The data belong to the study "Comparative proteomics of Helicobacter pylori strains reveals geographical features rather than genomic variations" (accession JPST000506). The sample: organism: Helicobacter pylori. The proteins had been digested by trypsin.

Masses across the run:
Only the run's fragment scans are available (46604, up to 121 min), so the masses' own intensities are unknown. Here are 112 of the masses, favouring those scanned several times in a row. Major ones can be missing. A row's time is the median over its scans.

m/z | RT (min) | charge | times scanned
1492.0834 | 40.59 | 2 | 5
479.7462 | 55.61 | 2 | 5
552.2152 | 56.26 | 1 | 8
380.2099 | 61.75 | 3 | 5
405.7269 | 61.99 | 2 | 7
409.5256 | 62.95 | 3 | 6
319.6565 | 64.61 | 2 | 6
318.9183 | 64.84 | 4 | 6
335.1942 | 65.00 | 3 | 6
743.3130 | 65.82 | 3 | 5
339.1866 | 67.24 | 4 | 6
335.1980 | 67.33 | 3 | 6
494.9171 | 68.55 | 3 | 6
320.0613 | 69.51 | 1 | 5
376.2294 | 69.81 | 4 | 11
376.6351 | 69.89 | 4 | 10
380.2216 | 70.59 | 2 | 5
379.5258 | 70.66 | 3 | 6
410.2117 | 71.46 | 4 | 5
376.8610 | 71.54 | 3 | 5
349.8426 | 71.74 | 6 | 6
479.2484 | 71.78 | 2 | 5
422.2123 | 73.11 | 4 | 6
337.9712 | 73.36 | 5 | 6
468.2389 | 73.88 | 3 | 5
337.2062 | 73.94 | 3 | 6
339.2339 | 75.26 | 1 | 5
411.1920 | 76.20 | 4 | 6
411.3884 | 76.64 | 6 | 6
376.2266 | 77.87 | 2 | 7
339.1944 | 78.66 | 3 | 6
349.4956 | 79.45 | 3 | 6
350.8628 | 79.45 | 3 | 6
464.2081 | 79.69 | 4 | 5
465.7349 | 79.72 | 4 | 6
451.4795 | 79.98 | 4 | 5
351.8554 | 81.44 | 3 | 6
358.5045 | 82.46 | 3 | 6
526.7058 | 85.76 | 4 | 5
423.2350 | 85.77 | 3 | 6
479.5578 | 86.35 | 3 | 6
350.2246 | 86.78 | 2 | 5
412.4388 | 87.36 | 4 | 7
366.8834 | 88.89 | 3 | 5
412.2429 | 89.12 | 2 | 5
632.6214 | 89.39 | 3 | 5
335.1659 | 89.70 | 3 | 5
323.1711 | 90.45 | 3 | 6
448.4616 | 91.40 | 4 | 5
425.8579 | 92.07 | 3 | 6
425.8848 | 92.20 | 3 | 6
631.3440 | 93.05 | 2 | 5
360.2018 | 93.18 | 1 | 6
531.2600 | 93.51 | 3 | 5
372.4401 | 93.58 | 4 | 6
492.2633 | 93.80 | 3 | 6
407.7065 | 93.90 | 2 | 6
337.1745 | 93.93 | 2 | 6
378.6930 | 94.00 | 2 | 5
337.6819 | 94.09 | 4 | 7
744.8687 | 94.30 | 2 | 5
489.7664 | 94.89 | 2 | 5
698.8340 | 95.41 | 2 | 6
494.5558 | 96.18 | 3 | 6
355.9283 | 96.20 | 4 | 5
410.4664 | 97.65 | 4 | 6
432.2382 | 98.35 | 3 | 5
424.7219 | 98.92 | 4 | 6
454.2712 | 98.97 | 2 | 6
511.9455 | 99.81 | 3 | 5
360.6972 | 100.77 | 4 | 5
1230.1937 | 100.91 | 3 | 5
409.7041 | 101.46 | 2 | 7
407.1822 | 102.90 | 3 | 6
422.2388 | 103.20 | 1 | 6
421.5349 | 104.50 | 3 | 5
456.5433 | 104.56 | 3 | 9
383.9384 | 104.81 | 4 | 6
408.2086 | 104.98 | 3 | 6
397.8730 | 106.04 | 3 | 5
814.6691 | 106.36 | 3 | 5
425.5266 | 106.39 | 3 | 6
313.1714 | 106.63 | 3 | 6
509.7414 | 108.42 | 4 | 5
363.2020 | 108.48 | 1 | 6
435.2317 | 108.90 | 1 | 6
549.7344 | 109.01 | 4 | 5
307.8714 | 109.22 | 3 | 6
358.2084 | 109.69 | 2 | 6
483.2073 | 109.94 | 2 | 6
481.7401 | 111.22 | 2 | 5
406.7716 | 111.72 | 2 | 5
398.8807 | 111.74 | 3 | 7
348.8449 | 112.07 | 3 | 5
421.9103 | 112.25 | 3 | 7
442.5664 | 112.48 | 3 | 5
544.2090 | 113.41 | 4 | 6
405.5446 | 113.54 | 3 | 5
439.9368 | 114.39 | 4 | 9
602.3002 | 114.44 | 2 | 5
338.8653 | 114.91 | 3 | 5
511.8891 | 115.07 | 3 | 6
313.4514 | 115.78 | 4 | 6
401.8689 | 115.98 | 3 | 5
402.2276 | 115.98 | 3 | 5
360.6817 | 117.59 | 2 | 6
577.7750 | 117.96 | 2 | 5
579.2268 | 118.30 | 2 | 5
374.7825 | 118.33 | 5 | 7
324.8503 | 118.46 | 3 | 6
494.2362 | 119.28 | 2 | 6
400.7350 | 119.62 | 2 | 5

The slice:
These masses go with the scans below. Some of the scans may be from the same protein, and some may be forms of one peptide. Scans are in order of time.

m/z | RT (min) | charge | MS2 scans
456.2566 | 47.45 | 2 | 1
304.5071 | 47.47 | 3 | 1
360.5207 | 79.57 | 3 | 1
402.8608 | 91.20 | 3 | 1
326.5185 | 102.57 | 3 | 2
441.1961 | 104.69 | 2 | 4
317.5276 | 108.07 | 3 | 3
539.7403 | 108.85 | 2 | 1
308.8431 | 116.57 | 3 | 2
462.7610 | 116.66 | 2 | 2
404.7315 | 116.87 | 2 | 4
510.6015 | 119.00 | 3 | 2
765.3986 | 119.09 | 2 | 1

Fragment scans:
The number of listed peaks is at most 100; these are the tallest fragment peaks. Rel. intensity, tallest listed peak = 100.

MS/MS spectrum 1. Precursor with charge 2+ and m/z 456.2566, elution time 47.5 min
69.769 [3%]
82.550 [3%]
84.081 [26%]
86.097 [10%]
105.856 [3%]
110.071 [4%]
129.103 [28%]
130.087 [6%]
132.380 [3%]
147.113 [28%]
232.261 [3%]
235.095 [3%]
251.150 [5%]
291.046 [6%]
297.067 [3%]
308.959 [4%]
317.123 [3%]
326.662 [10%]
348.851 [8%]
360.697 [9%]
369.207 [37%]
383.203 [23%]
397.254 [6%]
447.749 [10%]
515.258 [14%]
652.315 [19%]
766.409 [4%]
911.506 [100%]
Possible identities:
1. KRDDHLK, 75%
2. something else, 25%
From: Polyisoprenoid-binding protein (HK440_07125, A0A0J8GYW4), if the peptide is right
Matched peaks: 84.08 -> imm K-17 | 86.10 -> imm L/I | 110.07 -> imm H | 129.10 -> y(1)-18 | 130.09 -> y(1)-17 | 147.11 -> y(1) | 326.66 -> b(5)^2 | 383.20 -> b(6)^2 | 397.25 -> y(3) | 447.75 -> parent-17^2 | 515.26 -> b(4) | 652.32 -> b(5) | 911.51 -> parent

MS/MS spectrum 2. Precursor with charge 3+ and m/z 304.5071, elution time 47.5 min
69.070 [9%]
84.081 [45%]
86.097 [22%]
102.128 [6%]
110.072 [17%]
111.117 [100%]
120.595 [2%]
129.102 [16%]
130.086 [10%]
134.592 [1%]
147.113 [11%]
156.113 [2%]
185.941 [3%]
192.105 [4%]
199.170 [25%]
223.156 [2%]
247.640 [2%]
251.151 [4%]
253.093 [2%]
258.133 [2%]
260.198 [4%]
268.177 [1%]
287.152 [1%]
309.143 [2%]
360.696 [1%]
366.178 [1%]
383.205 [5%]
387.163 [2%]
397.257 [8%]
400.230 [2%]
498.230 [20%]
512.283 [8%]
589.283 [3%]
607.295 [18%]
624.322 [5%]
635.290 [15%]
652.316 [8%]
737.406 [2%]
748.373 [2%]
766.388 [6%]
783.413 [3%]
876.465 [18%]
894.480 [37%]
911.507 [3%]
Possible identities:
1. KRDDHLK, 99%
From: Polyisoprenoid-binding protein (HK440_07125, A0A0J8GYW4)
Matched peaks: 84.08 -> imm K-17 | 86.10 -> imm L/I | 110.07 -> imm H | 129.10 -> y(1)-18 | 130.09 -> y(1)-17 | 134.59 -> b(2)-17^2 | 147.11 -> y(1) | 192.11 -> b(3)-17^2 | 247.64 -> y(4)-18^2 | 258.13 -> b(4)^2 | 260.20 -> y(2) | 268.18 -> b(2)-17 | 366.18 -> DHL internal | 383.21 -> b(6)^2 | 387.16 -> RDD internal | 397.26 -> y(3) | 400.23 -> b(3) | 498.23 -> b(4)-17 | 512.28 -> y(4) | 624.32 -> a(5) | 635.29 -> b(5)-17 | 652.32 -> b(5) | 748.37 -> b(6)-17 | 766.39 -> y(6)-17 | 783.41 -> y(6) | 911.51 -> parent

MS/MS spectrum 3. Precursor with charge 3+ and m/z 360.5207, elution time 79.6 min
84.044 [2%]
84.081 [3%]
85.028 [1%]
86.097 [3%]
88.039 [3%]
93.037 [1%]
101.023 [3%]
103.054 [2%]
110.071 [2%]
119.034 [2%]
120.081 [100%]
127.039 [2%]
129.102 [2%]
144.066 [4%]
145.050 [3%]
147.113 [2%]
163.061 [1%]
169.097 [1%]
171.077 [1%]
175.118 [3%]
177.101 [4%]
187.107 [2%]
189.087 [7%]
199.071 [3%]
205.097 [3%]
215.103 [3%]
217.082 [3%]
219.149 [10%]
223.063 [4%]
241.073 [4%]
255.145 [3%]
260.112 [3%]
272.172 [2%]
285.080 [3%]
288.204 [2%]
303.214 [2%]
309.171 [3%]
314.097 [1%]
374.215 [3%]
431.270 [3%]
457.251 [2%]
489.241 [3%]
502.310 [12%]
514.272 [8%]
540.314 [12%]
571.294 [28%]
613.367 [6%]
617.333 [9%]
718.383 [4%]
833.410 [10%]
Possible identities:
1. FVDTDAQRK, 99%
From: a variant or close relative of Trigger factor (tig, P56420)
Matched peaks: 84.04 -> imm Q-17 | 84.08 -> imm K-17 | 88.04 -> imm D | 120.08 -> imm F | 129.10 -> y(1)-18 | 147.11 -> y(1) | 187.11 -> VD-28 internal | 189.09 -> DT-28 internal | 199.07 -> DT-18 internal | 215.10 -> VD internal | 217.08 -> DT internal | 219.15 -> a(2) | 303.21 -> y(2) | 309.17 -> y(5)^2 | 431.27 -> y(3) | 502.31 -> y(4) | 617.33 -> y(5) | 718.38 -> y(6) | 833.41 -> y(7)

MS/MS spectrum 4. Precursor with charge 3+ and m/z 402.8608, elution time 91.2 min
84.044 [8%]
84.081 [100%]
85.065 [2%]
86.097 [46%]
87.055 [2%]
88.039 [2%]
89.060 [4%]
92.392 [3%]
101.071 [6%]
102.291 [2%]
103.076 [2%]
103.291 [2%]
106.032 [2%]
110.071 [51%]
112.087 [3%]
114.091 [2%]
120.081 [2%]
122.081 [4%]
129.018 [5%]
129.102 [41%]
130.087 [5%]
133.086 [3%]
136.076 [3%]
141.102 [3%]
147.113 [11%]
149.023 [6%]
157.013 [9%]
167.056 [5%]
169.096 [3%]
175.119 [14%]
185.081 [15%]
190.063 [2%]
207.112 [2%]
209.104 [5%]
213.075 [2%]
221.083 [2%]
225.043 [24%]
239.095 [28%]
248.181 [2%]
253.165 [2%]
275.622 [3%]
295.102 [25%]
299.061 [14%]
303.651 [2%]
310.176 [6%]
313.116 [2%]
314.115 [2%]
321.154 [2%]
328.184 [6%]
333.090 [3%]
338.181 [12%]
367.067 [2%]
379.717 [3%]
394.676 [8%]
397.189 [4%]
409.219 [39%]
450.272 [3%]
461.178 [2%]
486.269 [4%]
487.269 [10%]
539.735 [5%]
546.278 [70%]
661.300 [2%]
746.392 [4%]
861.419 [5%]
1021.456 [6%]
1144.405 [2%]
Possible identities:
1. KGC[Carbamidomethyl]DSLHAYR, 99%
From: Anthranilate synthase component 1 (trpE, O25869)
Matched peaks: 84.08 -> imm K-17 | 86.10 -> imm L/I | 88.04 -> imm D | 110.07 -> imm H | 112.09 -> imm R-17 | 136.08 -> imm Y | 169.10 -> b(2)-17 | 175.12 -> y(1) | 321.15 -> y(2)-17 | 338.18 -> y(2) | 397.19 -> parent-17^3 | 409.22 -> y(3) | 461.18 -> b(4) | 539.74 -> y(9)^2 | 546.28 -> y(4) | 661.30 -> b(6) | 746.39 -> y(6) | 861.42 -> y(7) | 1021.46 -> y(8)

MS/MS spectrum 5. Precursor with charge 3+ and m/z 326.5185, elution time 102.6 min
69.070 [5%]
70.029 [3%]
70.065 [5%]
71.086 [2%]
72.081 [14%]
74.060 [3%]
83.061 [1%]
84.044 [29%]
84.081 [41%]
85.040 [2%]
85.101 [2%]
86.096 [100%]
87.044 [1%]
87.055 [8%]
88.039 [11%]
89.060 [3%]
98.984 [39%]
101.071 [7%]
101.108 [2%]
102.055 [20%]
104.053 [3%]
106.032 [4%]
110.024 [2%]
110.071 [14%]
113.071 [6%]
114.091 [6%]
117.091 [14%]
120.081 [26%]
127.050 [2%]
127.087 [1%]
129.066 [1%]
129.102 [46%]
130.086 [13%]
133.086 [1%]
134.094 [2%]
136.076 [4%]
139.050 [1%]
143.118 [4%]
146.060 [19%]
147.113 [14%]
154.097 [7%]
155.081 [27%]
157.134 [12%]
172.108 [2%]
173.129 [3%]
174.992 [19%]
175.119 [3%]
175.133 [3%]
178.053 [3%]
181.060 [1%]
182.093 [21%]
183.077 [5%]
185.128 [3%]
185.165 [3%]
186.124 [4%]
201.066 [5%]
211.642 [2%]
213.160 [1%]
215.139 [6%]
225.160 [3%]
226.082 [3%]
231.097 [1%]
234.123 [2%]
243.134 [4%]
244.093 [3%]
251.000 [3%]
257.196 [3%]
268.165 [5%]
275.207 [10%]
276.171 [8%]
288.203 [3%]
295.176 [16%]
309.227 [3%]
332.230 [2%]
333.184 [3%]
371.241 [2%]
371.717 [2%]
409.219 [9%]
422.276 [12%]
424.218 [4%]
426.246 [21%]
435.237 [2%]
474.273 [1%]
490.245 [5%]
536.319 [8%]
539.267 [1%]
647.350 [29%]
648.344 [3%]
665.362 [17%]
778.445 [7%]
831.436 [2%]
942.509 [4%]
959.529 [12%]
Possible identities:
1. QAIENFKK, 99%
From: Putative beta-lactamase HcpC (hcpC, O25728)
Matched peaks: 74.06 -> y(1)^2 | 84.04 -> imm E-18 | 84.08 -> imm K-17 | 86.10 -> imm L/I | 87.06 -> imm N | 101.07 -> a(1) | 101.11 -> imm K | 102.06 -> imm E | 120.08 -> imm F | 129.10 -> y(1)-18 | 130.09 -> y(1)-17 | 147.11 -> y(1) | 172.11 -> a(2) | 182.09 -> b(2)-18 | 183.08 -> b(2)-17 | 211.64 -> y(3)^2 | 257.20 -> y(2)-18 | 275.21 -> y(2) | 295.18 -> b(3)-18 | 333.18 -> y(5)^2 | 422.28 -> y(3) | 424.22 -> b(4)-18 | 536.32 -> y(4) | 647.35 -> y(5)-18 | 665.36 -> y(5) | 778.45 -> y(6) | 831.44 -> b(7)

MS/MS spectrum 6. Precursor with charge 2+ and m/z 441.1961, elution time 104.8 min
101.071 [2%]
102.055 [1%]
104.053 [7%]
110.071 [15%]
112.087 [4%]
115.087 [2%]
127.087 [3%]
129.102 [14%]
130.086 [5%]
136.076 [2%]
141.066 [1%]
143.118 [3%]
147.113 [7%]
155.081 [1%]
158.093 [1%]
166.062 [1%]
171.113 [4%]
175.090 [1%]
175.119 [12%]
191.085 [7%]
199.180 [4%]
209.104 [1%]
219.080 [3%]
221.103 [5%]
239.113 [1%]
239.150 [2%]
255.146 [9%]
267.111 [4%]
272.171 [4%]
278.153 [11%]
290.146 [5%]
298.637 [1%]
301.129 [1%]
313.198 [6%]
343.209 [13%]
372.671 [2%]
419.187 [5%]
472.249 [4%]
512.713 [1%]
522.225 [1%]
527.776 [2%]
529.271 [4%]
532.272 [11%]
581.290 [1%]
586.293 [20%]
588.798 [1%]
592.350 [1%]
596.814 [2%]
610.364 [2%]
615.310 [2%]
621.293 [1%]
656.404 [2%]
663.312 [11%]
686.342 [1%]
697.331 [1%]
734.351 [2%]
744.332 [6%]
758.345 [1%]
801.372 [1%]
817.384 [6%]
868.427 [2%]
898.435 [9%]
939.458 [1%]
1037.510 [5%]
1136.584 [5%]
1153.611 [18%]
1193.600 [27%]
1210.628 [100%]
Possible identities:
1. M[Oxidation]AMIEDR, 99%
From: Trigger factor (tig, P56420)
Matched peaks: 102.06 -> imm E | 104.05 -> imm M | 112.09 -> imm R-17 | 155.08 -> b(2)-64 | 158.09 -> y(1)-17 | 175.12 -> y(1) | 191.09 -> a(2) | 219.08 -> b(2) | 290.15 -> y(2) | 419.19 -> y(3) | 532.27 -> y(4) | 663.31 -> y(5) | 734.35 -> y(6)

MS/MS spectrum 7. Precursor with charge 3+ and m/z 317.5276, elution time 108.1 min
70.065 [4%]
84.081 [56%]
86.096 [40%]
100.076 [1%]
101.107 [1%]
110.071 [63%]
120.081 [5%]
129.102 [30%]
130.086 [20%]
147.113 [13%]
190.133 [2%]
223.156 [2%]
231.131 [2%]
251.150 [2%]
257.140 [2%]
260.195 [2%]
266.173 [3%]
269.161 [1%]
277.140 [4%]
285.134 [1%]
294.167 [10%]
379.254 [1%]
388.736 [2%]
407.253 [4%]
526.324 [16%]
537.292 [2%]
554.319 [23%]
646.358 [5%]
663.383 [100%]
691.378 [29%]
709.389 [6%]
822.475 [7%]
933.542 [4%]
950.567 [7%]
Possible identities:
1. HRLFHLK, 99%
From: Hydantoinase/oxoprolinase family protein (RGC53_06750, A0AAW8XF78)
Matched peaks: 84.08 -> imm K-17 | 86.10 -> imm L/I | 101.11 -> imm K | 110.07 -> imm H | 120.08 -> imm F | 129.10 -> y(1)-18 | 130.09 -> y(1)-17 | 147.11 -> y(1) | 223.16 -> HL-28 internal | 251.15 -> HL internal | 257.14 -> FH-28 internal | 260.20 -> y(2) | 266.17 -> a(2) | 277.14 -> b(2)-17 | 285.13 -> FH internal | 294.17 -> b(2) | 379.25 -> a(3) | 407.25 -> b(3) | 526.32 -> a(4) | 537.29 -> b(4)-17 | 554.32 -> b(4) | 663.38 -> a(5) | 691.38 -> b(5) | 950.57 -> parent

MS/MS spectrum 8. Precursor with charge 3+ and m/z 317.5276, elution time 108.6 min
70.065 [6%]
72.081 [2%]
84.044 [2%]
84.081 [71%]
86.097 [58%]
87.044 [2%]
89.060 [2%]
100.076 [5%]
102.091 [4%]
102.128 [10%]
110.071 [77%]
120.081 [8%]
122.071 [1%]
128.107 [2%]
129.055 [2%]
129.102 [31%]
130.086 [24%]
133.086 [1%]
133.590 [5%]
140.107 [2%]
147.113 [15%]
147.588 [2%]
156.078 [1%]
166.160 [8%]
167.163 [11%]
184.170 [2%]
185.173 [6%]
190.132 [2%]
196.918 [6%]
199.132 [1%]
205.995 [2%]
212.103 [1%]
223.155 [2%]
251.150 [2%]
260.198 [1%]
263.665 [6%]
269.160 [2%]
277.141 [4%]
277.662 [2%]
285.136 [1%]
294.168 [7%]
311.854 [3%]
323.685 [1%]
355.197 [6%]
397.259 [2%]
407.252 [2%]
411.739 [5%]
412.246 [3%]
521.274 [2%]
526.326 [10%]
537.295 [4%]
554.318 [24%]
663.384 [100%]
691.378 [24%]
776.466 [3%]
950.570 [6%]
The same precursor as scan 7. Shared peaks include scan 7's b(2), b(3), b(4), b(5), y(1) and y(2).
Possible identities:
1. HRLFHLK, 95%
From: Hydantoinase/oxoprolinase family protein (RGC53_06750, A0AAW8XF78)
Matched peaks: 84.08 -> imm K-17 | 86.10 -> imm L/I | 110.07 -> imm H | 120.08 -> imm F | 129.10 -> y(1)-18 | 130.09 -> y(1)-17 | 147.11 -> y(1) | 147.59 -> b(2)^2 | 199.13 -> y(3)^2 | 223.16 -> HL-28 internal | 251.15 -> HL internal | 260.20 -> y(2) | 277.14 -> b(2)-17 | 277.66 -> b(4)^2 | 285.14 -> FH internal | 294.17 -> b(2) | 311.85 -> parent-17^3 | 397.26 -> y(3) | 407.25 -> b(3) | 526.33 -> a(4) | 537.30 -> b(4)-17 | 554.32 -> b(4) | 663.38 -> a(5) | 691.38 -> b(5) | 950.57 -> parent

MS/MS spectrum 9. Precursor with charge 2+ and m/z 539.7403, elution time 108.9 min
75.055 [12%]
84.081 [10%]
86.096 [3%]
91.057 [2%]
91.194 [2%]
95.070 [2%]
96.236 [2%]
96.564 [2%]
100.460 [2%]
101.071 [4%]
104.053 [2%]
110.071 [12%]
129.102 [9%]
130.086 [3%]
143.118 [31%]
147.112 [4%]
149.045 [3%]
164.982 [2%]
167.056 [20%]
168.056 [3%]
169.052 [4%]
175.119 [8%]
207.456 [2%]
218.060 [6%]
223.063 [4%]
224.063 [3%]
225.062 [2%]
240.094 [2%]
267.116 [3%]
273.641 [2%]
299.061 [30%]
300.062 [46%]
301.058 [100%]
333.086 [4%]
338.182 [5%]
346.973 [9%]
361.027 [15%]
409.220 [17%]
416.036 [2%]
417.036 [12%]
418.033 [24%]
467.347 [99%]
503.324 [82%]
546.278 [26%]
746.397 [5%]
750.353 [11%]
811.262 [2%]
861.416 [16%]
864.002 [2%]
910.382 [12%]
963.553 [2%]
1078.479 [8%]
Relative to scan 4, this peptide measures about 128.09 Da lighter. The peaks in common include scan 4's y(1), y(2), y(3), y(4), y(6) and y(7). Shifted by that mass: that scan's b(4) to 333.09 (b(3) here).
Possible identities:
1. GC[Carbamidomethyl]DSLHAYR, 99%
From: Anthranilate synthase component 1 (trpE, O25869)
Matched peaks: 86.10 -> imm L/I | 110.07 -> imm H | 175.12 -> y(1) | 218.06 -> b(2) | 273.64 -> y(4)^2 | 333.09 -> b(3) | 338.18 -> y(2) | 409.22 -> y(3) | 546.28 -> y(4) | 746.40 -> y(6) | 861.42 -> y(7) | 1078.48 -> parent

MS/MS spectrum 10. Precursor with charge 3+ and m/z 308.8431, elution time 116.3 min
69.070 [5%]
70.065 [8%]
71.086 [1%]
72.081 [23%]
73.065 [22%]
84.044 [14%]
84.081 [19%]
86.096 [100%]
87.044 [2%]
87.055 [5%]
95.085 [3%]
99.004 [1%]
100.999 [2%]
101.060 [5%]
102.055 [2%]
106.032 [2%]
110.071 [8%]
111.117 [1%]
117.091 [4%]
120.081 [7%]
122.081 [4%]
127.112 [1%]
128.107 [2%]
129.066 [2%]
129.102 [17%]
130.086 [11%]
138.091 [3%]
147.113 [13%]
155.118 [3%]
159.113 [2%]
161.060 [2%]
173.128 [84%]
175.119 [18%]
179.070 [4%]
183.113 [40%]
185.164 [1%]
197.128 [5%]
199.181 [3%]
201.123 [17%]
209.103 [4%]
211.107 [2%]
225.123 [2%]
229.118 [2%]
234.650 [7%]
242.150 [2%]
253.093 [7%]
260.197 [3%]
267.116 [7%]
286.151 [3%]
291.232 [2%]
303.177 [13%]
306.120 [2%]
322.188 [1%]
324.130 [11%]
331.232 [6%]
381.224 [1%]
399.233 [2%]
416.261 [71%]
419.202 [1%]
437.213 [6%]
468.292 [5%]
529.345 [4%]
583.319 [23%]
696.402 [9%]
Possible identities:
1. EVIDHALK, 99%
From: a variant or close relative of Peptide methionine sulfoxide reductase MsrA/MsrB (msrAB, Q9ZMK8)
Matched peaks: 72.08 -> imm V | 84.04 -> imm E-18 | 84.08 -> imm K-17 | 86.10 -> imm L/I | 102.06 -> a(1) | 110.07 -> imm H | 129.10 -> y(1)-18 | 130.09 -> y(1)-17 | 147.11 -> y(1) | 201.12 -> a(2) | 211.11 -> b(2)-18 | 229.12 -> b(2) | 234.65 -> y(4)^2 | 260.20 -> y(2) | 322.19 -> HAL internal | 324.13 -> DHA internal | 331.23 -> y(3) | 437.21 -> IDHA internal | 468.29 -> y(4) | 583.32 -> y(5) | 696.40 -> y(6)

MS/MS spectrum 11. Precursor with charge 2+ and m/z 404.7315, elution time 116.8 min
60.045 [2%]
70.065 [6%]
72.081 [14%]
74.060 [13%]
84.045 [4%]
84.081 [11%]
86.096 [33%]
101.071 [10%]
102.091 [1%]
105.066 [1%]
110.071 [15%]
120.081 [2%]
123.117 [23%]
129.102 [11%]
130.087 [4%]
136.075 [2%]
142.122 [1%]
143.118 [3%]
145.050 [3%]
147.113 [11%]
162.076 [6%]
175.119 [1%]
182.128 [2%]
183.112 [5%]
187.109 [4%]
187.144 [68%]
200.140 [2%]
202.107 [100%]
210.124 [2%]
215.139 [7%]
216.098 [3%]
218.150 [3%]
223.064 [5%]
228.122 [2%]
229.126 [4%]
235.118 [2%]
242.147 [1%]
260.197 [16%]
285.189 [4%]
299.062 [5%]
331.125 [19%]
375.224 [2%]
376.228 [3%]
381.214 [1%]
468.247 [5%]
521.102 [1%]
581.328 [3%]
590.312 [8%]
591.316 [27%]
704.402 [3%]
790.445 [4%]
Possible identities:
1. QVISYAK, 45%
2. QVLSYAK, 45%
Leucine and isoleucine cannot be told apart here.
From: Outer membrane protein (HGK51_03530, A0ABD7CCV0)
Matched peaks, assuming the first: 60.05 -> imm S | 72.08 -> imm V | 84.05 -> imm Q-17 | 84.08 -> imm K-17 | 86.10 -> imm L/I | 101.07 -> a(1) | 129.10 -> y(1)-18 | 130.09 -> y(1)-17 | 136.08 -> imm Y | 147.11 -> y(1) | 200.14 -> a(2) | 210.12 -> b(2)-18 | 218.15 -> y(2) | 381.21 -> y(3) | 468.25 -> y(4) | 581.33 -> y(5) | 591.32 -> b(5)

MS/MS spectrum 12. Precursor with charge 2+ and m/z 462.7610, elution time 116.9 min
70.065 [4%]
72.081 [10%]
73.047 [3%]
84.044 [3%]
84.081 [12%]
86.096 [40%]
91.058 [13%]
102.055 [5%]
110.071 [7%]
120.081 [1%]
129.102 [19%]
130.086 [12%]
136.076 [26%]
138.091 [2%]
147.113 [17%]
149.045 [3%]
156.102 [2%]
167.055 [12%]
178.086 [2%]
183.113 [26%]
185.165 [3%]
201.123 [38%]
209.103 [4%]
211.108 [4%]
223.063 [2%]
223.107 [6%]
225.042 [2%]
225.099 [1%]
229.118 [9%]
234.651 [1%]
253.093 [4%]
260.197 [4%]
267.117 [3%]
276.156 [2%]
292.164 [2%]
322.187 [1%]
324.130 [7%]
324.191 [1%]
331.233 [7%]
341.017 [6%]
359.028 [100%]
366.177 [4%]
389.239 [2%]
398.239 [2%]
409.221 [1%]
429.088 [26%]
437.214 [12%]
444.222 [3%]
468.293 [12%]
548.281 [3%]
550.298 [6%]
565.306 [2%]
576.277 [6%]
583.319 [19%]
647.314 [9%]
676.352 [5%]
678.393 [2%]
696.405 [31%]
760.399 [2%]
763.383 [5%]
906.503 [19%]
Same neutral mass as scan 10, at another charge. Recurring here: that scan's b(2), y(1), y(2), y(3), y(4), y(4)^2, y(5) and y(6).
Possible identities:
1. EVIDHALK, 99%
From: a variant or close relative of Peptide methionine sulfoxide reductase MsrA/MsrB (msrAB, Q9ZMK8)
Matched peaks: 72.08 -> imm V | 84.04 -> imm E-18 | 84.08 -> imm K-17 | 86.10 -> imm L/I | 102.06 -> a(1) | 110.07 -> imm H | 129.10 -> y(1)-18 | 130.09 -> y(1)-17 | 147.11 -> y(1) | 201.12 -> a(2) | 209.10 -> HA internal | 211.11 -> b(2)-18 | 225.10 -> DH-28 internal | 229.12 -> b(2) | 234.65 -> y(4)^2 | 253.09 -> DH internal | 260.20 -> y(2) | 292.16 -> y(5)^2 | 322.19 -> HAL internal | 324.13 -> DHA internal | 324.19 -> b(3)-18 | 331.23 -> y(3) | 366.18 -> IDH internal | 389.24 -> y(7)-18^2 | 398.24 -> y(7)^2 | 437.21 -> IDHA internal | 468.29 -> y(4) | 565.31 -> y(5)-18 | 576.28 -> b(5)-18 | 583.32 -> y(5) | 647.31 -> b(6)-18 | 678.39 -> y(6)-18 | 696.41 -> y(6) | 760.40 -> b(7)-18

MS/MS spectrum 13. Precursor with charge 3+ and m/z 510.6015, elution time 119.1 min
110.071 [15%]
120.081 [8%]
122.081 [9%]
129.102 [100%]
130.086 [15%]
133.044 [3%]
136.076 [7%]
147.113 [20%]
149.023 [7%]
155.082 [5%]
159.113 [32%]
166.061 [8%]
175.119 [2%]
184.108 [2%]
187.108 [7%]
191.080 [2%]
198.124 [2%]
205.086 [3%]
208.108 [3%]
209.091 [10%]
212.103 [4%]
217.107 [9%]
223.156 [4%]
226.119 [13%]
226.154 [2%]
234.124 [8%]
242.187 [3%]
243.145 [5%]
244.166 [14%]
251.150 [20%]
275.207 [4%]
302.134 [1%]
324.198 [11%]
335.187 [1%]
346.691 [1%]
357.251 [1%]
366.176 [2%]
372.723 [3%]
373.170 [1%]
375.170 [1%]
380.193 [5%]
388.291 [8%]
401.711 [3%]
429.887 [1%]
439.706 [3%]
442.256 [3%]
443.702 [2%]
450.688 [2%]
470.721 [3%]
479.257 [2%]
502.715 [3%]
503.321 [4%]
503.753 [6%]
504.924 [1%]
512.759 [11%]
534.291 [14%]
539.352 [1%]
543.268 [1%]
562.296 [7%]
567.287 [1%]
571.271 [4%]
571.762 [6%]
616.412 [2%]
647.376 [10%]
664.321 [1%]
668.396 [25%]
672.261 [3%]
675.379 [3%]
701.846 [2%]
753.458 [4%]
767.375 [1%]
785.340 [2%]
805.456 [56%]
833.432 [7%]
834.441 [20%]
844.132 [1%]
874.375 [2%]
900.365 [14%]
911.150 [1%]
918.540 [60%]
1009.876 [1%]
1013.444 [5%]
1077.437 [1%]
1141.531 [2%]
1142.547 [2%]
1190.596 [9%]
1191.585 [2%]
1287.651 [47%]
Possible identities:
1. KNPGGYC[Carbamidomethyl]HIDLKK, 99%
From: a variant or close relative of Peptide methionine sulfoxide reductase MsrA/MsrB (msrAB, Q9ZMK8)
Matched peaks: 110.07 -> imm H | 129.10 -> y(1)-18 | 130.09 -> y(1)-17 | 133.04 -> imm C(cam) | 136.08 -> imm Y | 147.11 -> y(1) | 212.10 -> PGG internal | 226.12 -> b(2)-17 | 243.15 -> b(2) | 275.21 -> y(2) | 366.18 -> HID internal | 380.19 -> b(4)-17 | 388.29 -> y(3) | 429.89 -> y(11)^3 | 503.32 -> y(4) | 504.92 -> parent-17^3 | 567.29 -> y(9)^2 | 571.76 -> b(10)^2 | 753.46 -> y(6) | 1190.60 -> y(10) | 1287.65 -> y(11)

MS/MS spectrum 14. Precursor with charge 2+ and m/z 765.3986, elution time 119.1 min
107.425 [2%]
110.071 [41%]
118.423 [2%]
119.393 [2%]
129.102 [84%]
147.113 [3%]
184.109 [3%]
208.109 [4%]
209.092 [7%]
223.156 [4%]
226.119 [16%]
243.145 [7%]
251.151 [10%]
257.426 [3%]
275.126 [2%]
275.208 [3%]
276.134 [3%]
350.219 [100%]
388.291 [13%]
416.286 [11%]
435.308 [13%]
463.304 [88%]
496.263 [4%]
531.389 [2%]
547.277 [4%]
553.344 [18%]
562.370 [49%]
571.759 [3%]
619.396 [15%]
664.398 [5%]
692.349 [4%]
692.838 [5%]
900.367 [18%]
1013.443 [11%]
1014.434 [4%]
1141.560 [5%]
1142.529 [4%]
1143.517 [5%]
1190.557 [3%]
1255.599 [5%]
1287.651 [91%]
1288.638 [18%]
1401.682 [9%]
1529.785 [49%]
Same neutral mass as scan 13, in a different charge state and at about the same time. Shared peaks include that scan's b(2), b(10)^2, y(1), y(2), y(3) and y(11).
Possible identities:
1. KNPGGYC[Carbamidomethyl]HIDLKK, 90%
From: a variant or close relative of Peptide methionine sulfoxide reductase MsrA/MsrB (msrAB, Q9ZMK8)
Matched peaks: 110.07 -> imm H | 129.10 -> y(1)-18 | 147.11 -> y(1) | 226.12 -> b(2)-17 | 243.15 -> b(2) | 275.21 -> y(2) | 388.29 -> y(3) | 571.76 -> b(10)^2 | 692.35 -> b(12)^2 | 692.84 -> y(12)-17^2 | 1255.60 -> b(11) | 1287.65 -> y(11) | 1401.68 -> y(12) | 1529.79 -> parent

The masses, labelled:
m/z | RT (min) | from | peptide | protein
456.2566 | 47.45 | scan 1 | KRDDHLK (uncertain) | Polyisoprenoid-binding protein (A0A0J8GYW4), if the peptide is right
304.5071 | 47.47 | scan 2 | KRDDHLK | Polyisoprenoid-binding protein (A0A0J8GYW4)
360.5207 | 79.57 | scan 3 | FVDTDAQRK | a variant or close relative of tig
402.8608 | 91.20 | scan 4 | KGC[Carbamidomethyl]DSLHAYR | trpE
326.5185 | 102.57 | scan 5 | QAIENFKK | hcpC
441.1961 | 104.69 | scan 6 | M[Oxidation]AMIEDR | tig
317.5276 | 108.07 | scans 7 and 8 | HRLFHLK | Hydantoinase/oxoprolinase family protein (A0AAW8XF78)
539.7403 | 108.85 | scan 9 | GC[Carbamidomethyl]DSLHAYR | trpE
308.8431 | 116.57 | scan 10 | EVIDHALK | a variant or close relative of msrAB
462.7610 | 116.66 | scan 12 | EVIDHALK | a variant or close relative of msrAB
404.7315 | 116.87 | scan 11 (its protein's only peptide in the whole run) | QVISYAK (I or L uncertain) | Outer membrane protein (A0ABD7CCV0) (rests on one peptide)
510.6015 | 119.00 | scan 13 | KNPGGYC[Carbamidomethyl]HIDLKK | a variant or close relative of msrAB
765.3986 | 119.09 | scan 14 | KNPGGYC[Carbamidomethyl]HIDLKK | a variant or close relative of msrAB

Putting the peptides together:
- Scans 3 and 6: 2 peptides of Trigger factor (tig, P56420) or of its close relatives.
- Scans 4 and 9: 2 peptides of Anthranilate synthase component 1 (trpE, O25869). These scans cover residues 394-403 of its 500 residues.
- Scans 10, 12, 13 and 14: 2 peptides of Peptide methionine sulfoxide reductase MsrA/MsrB (msrAB, Q9ZMK8) or of its close relatives.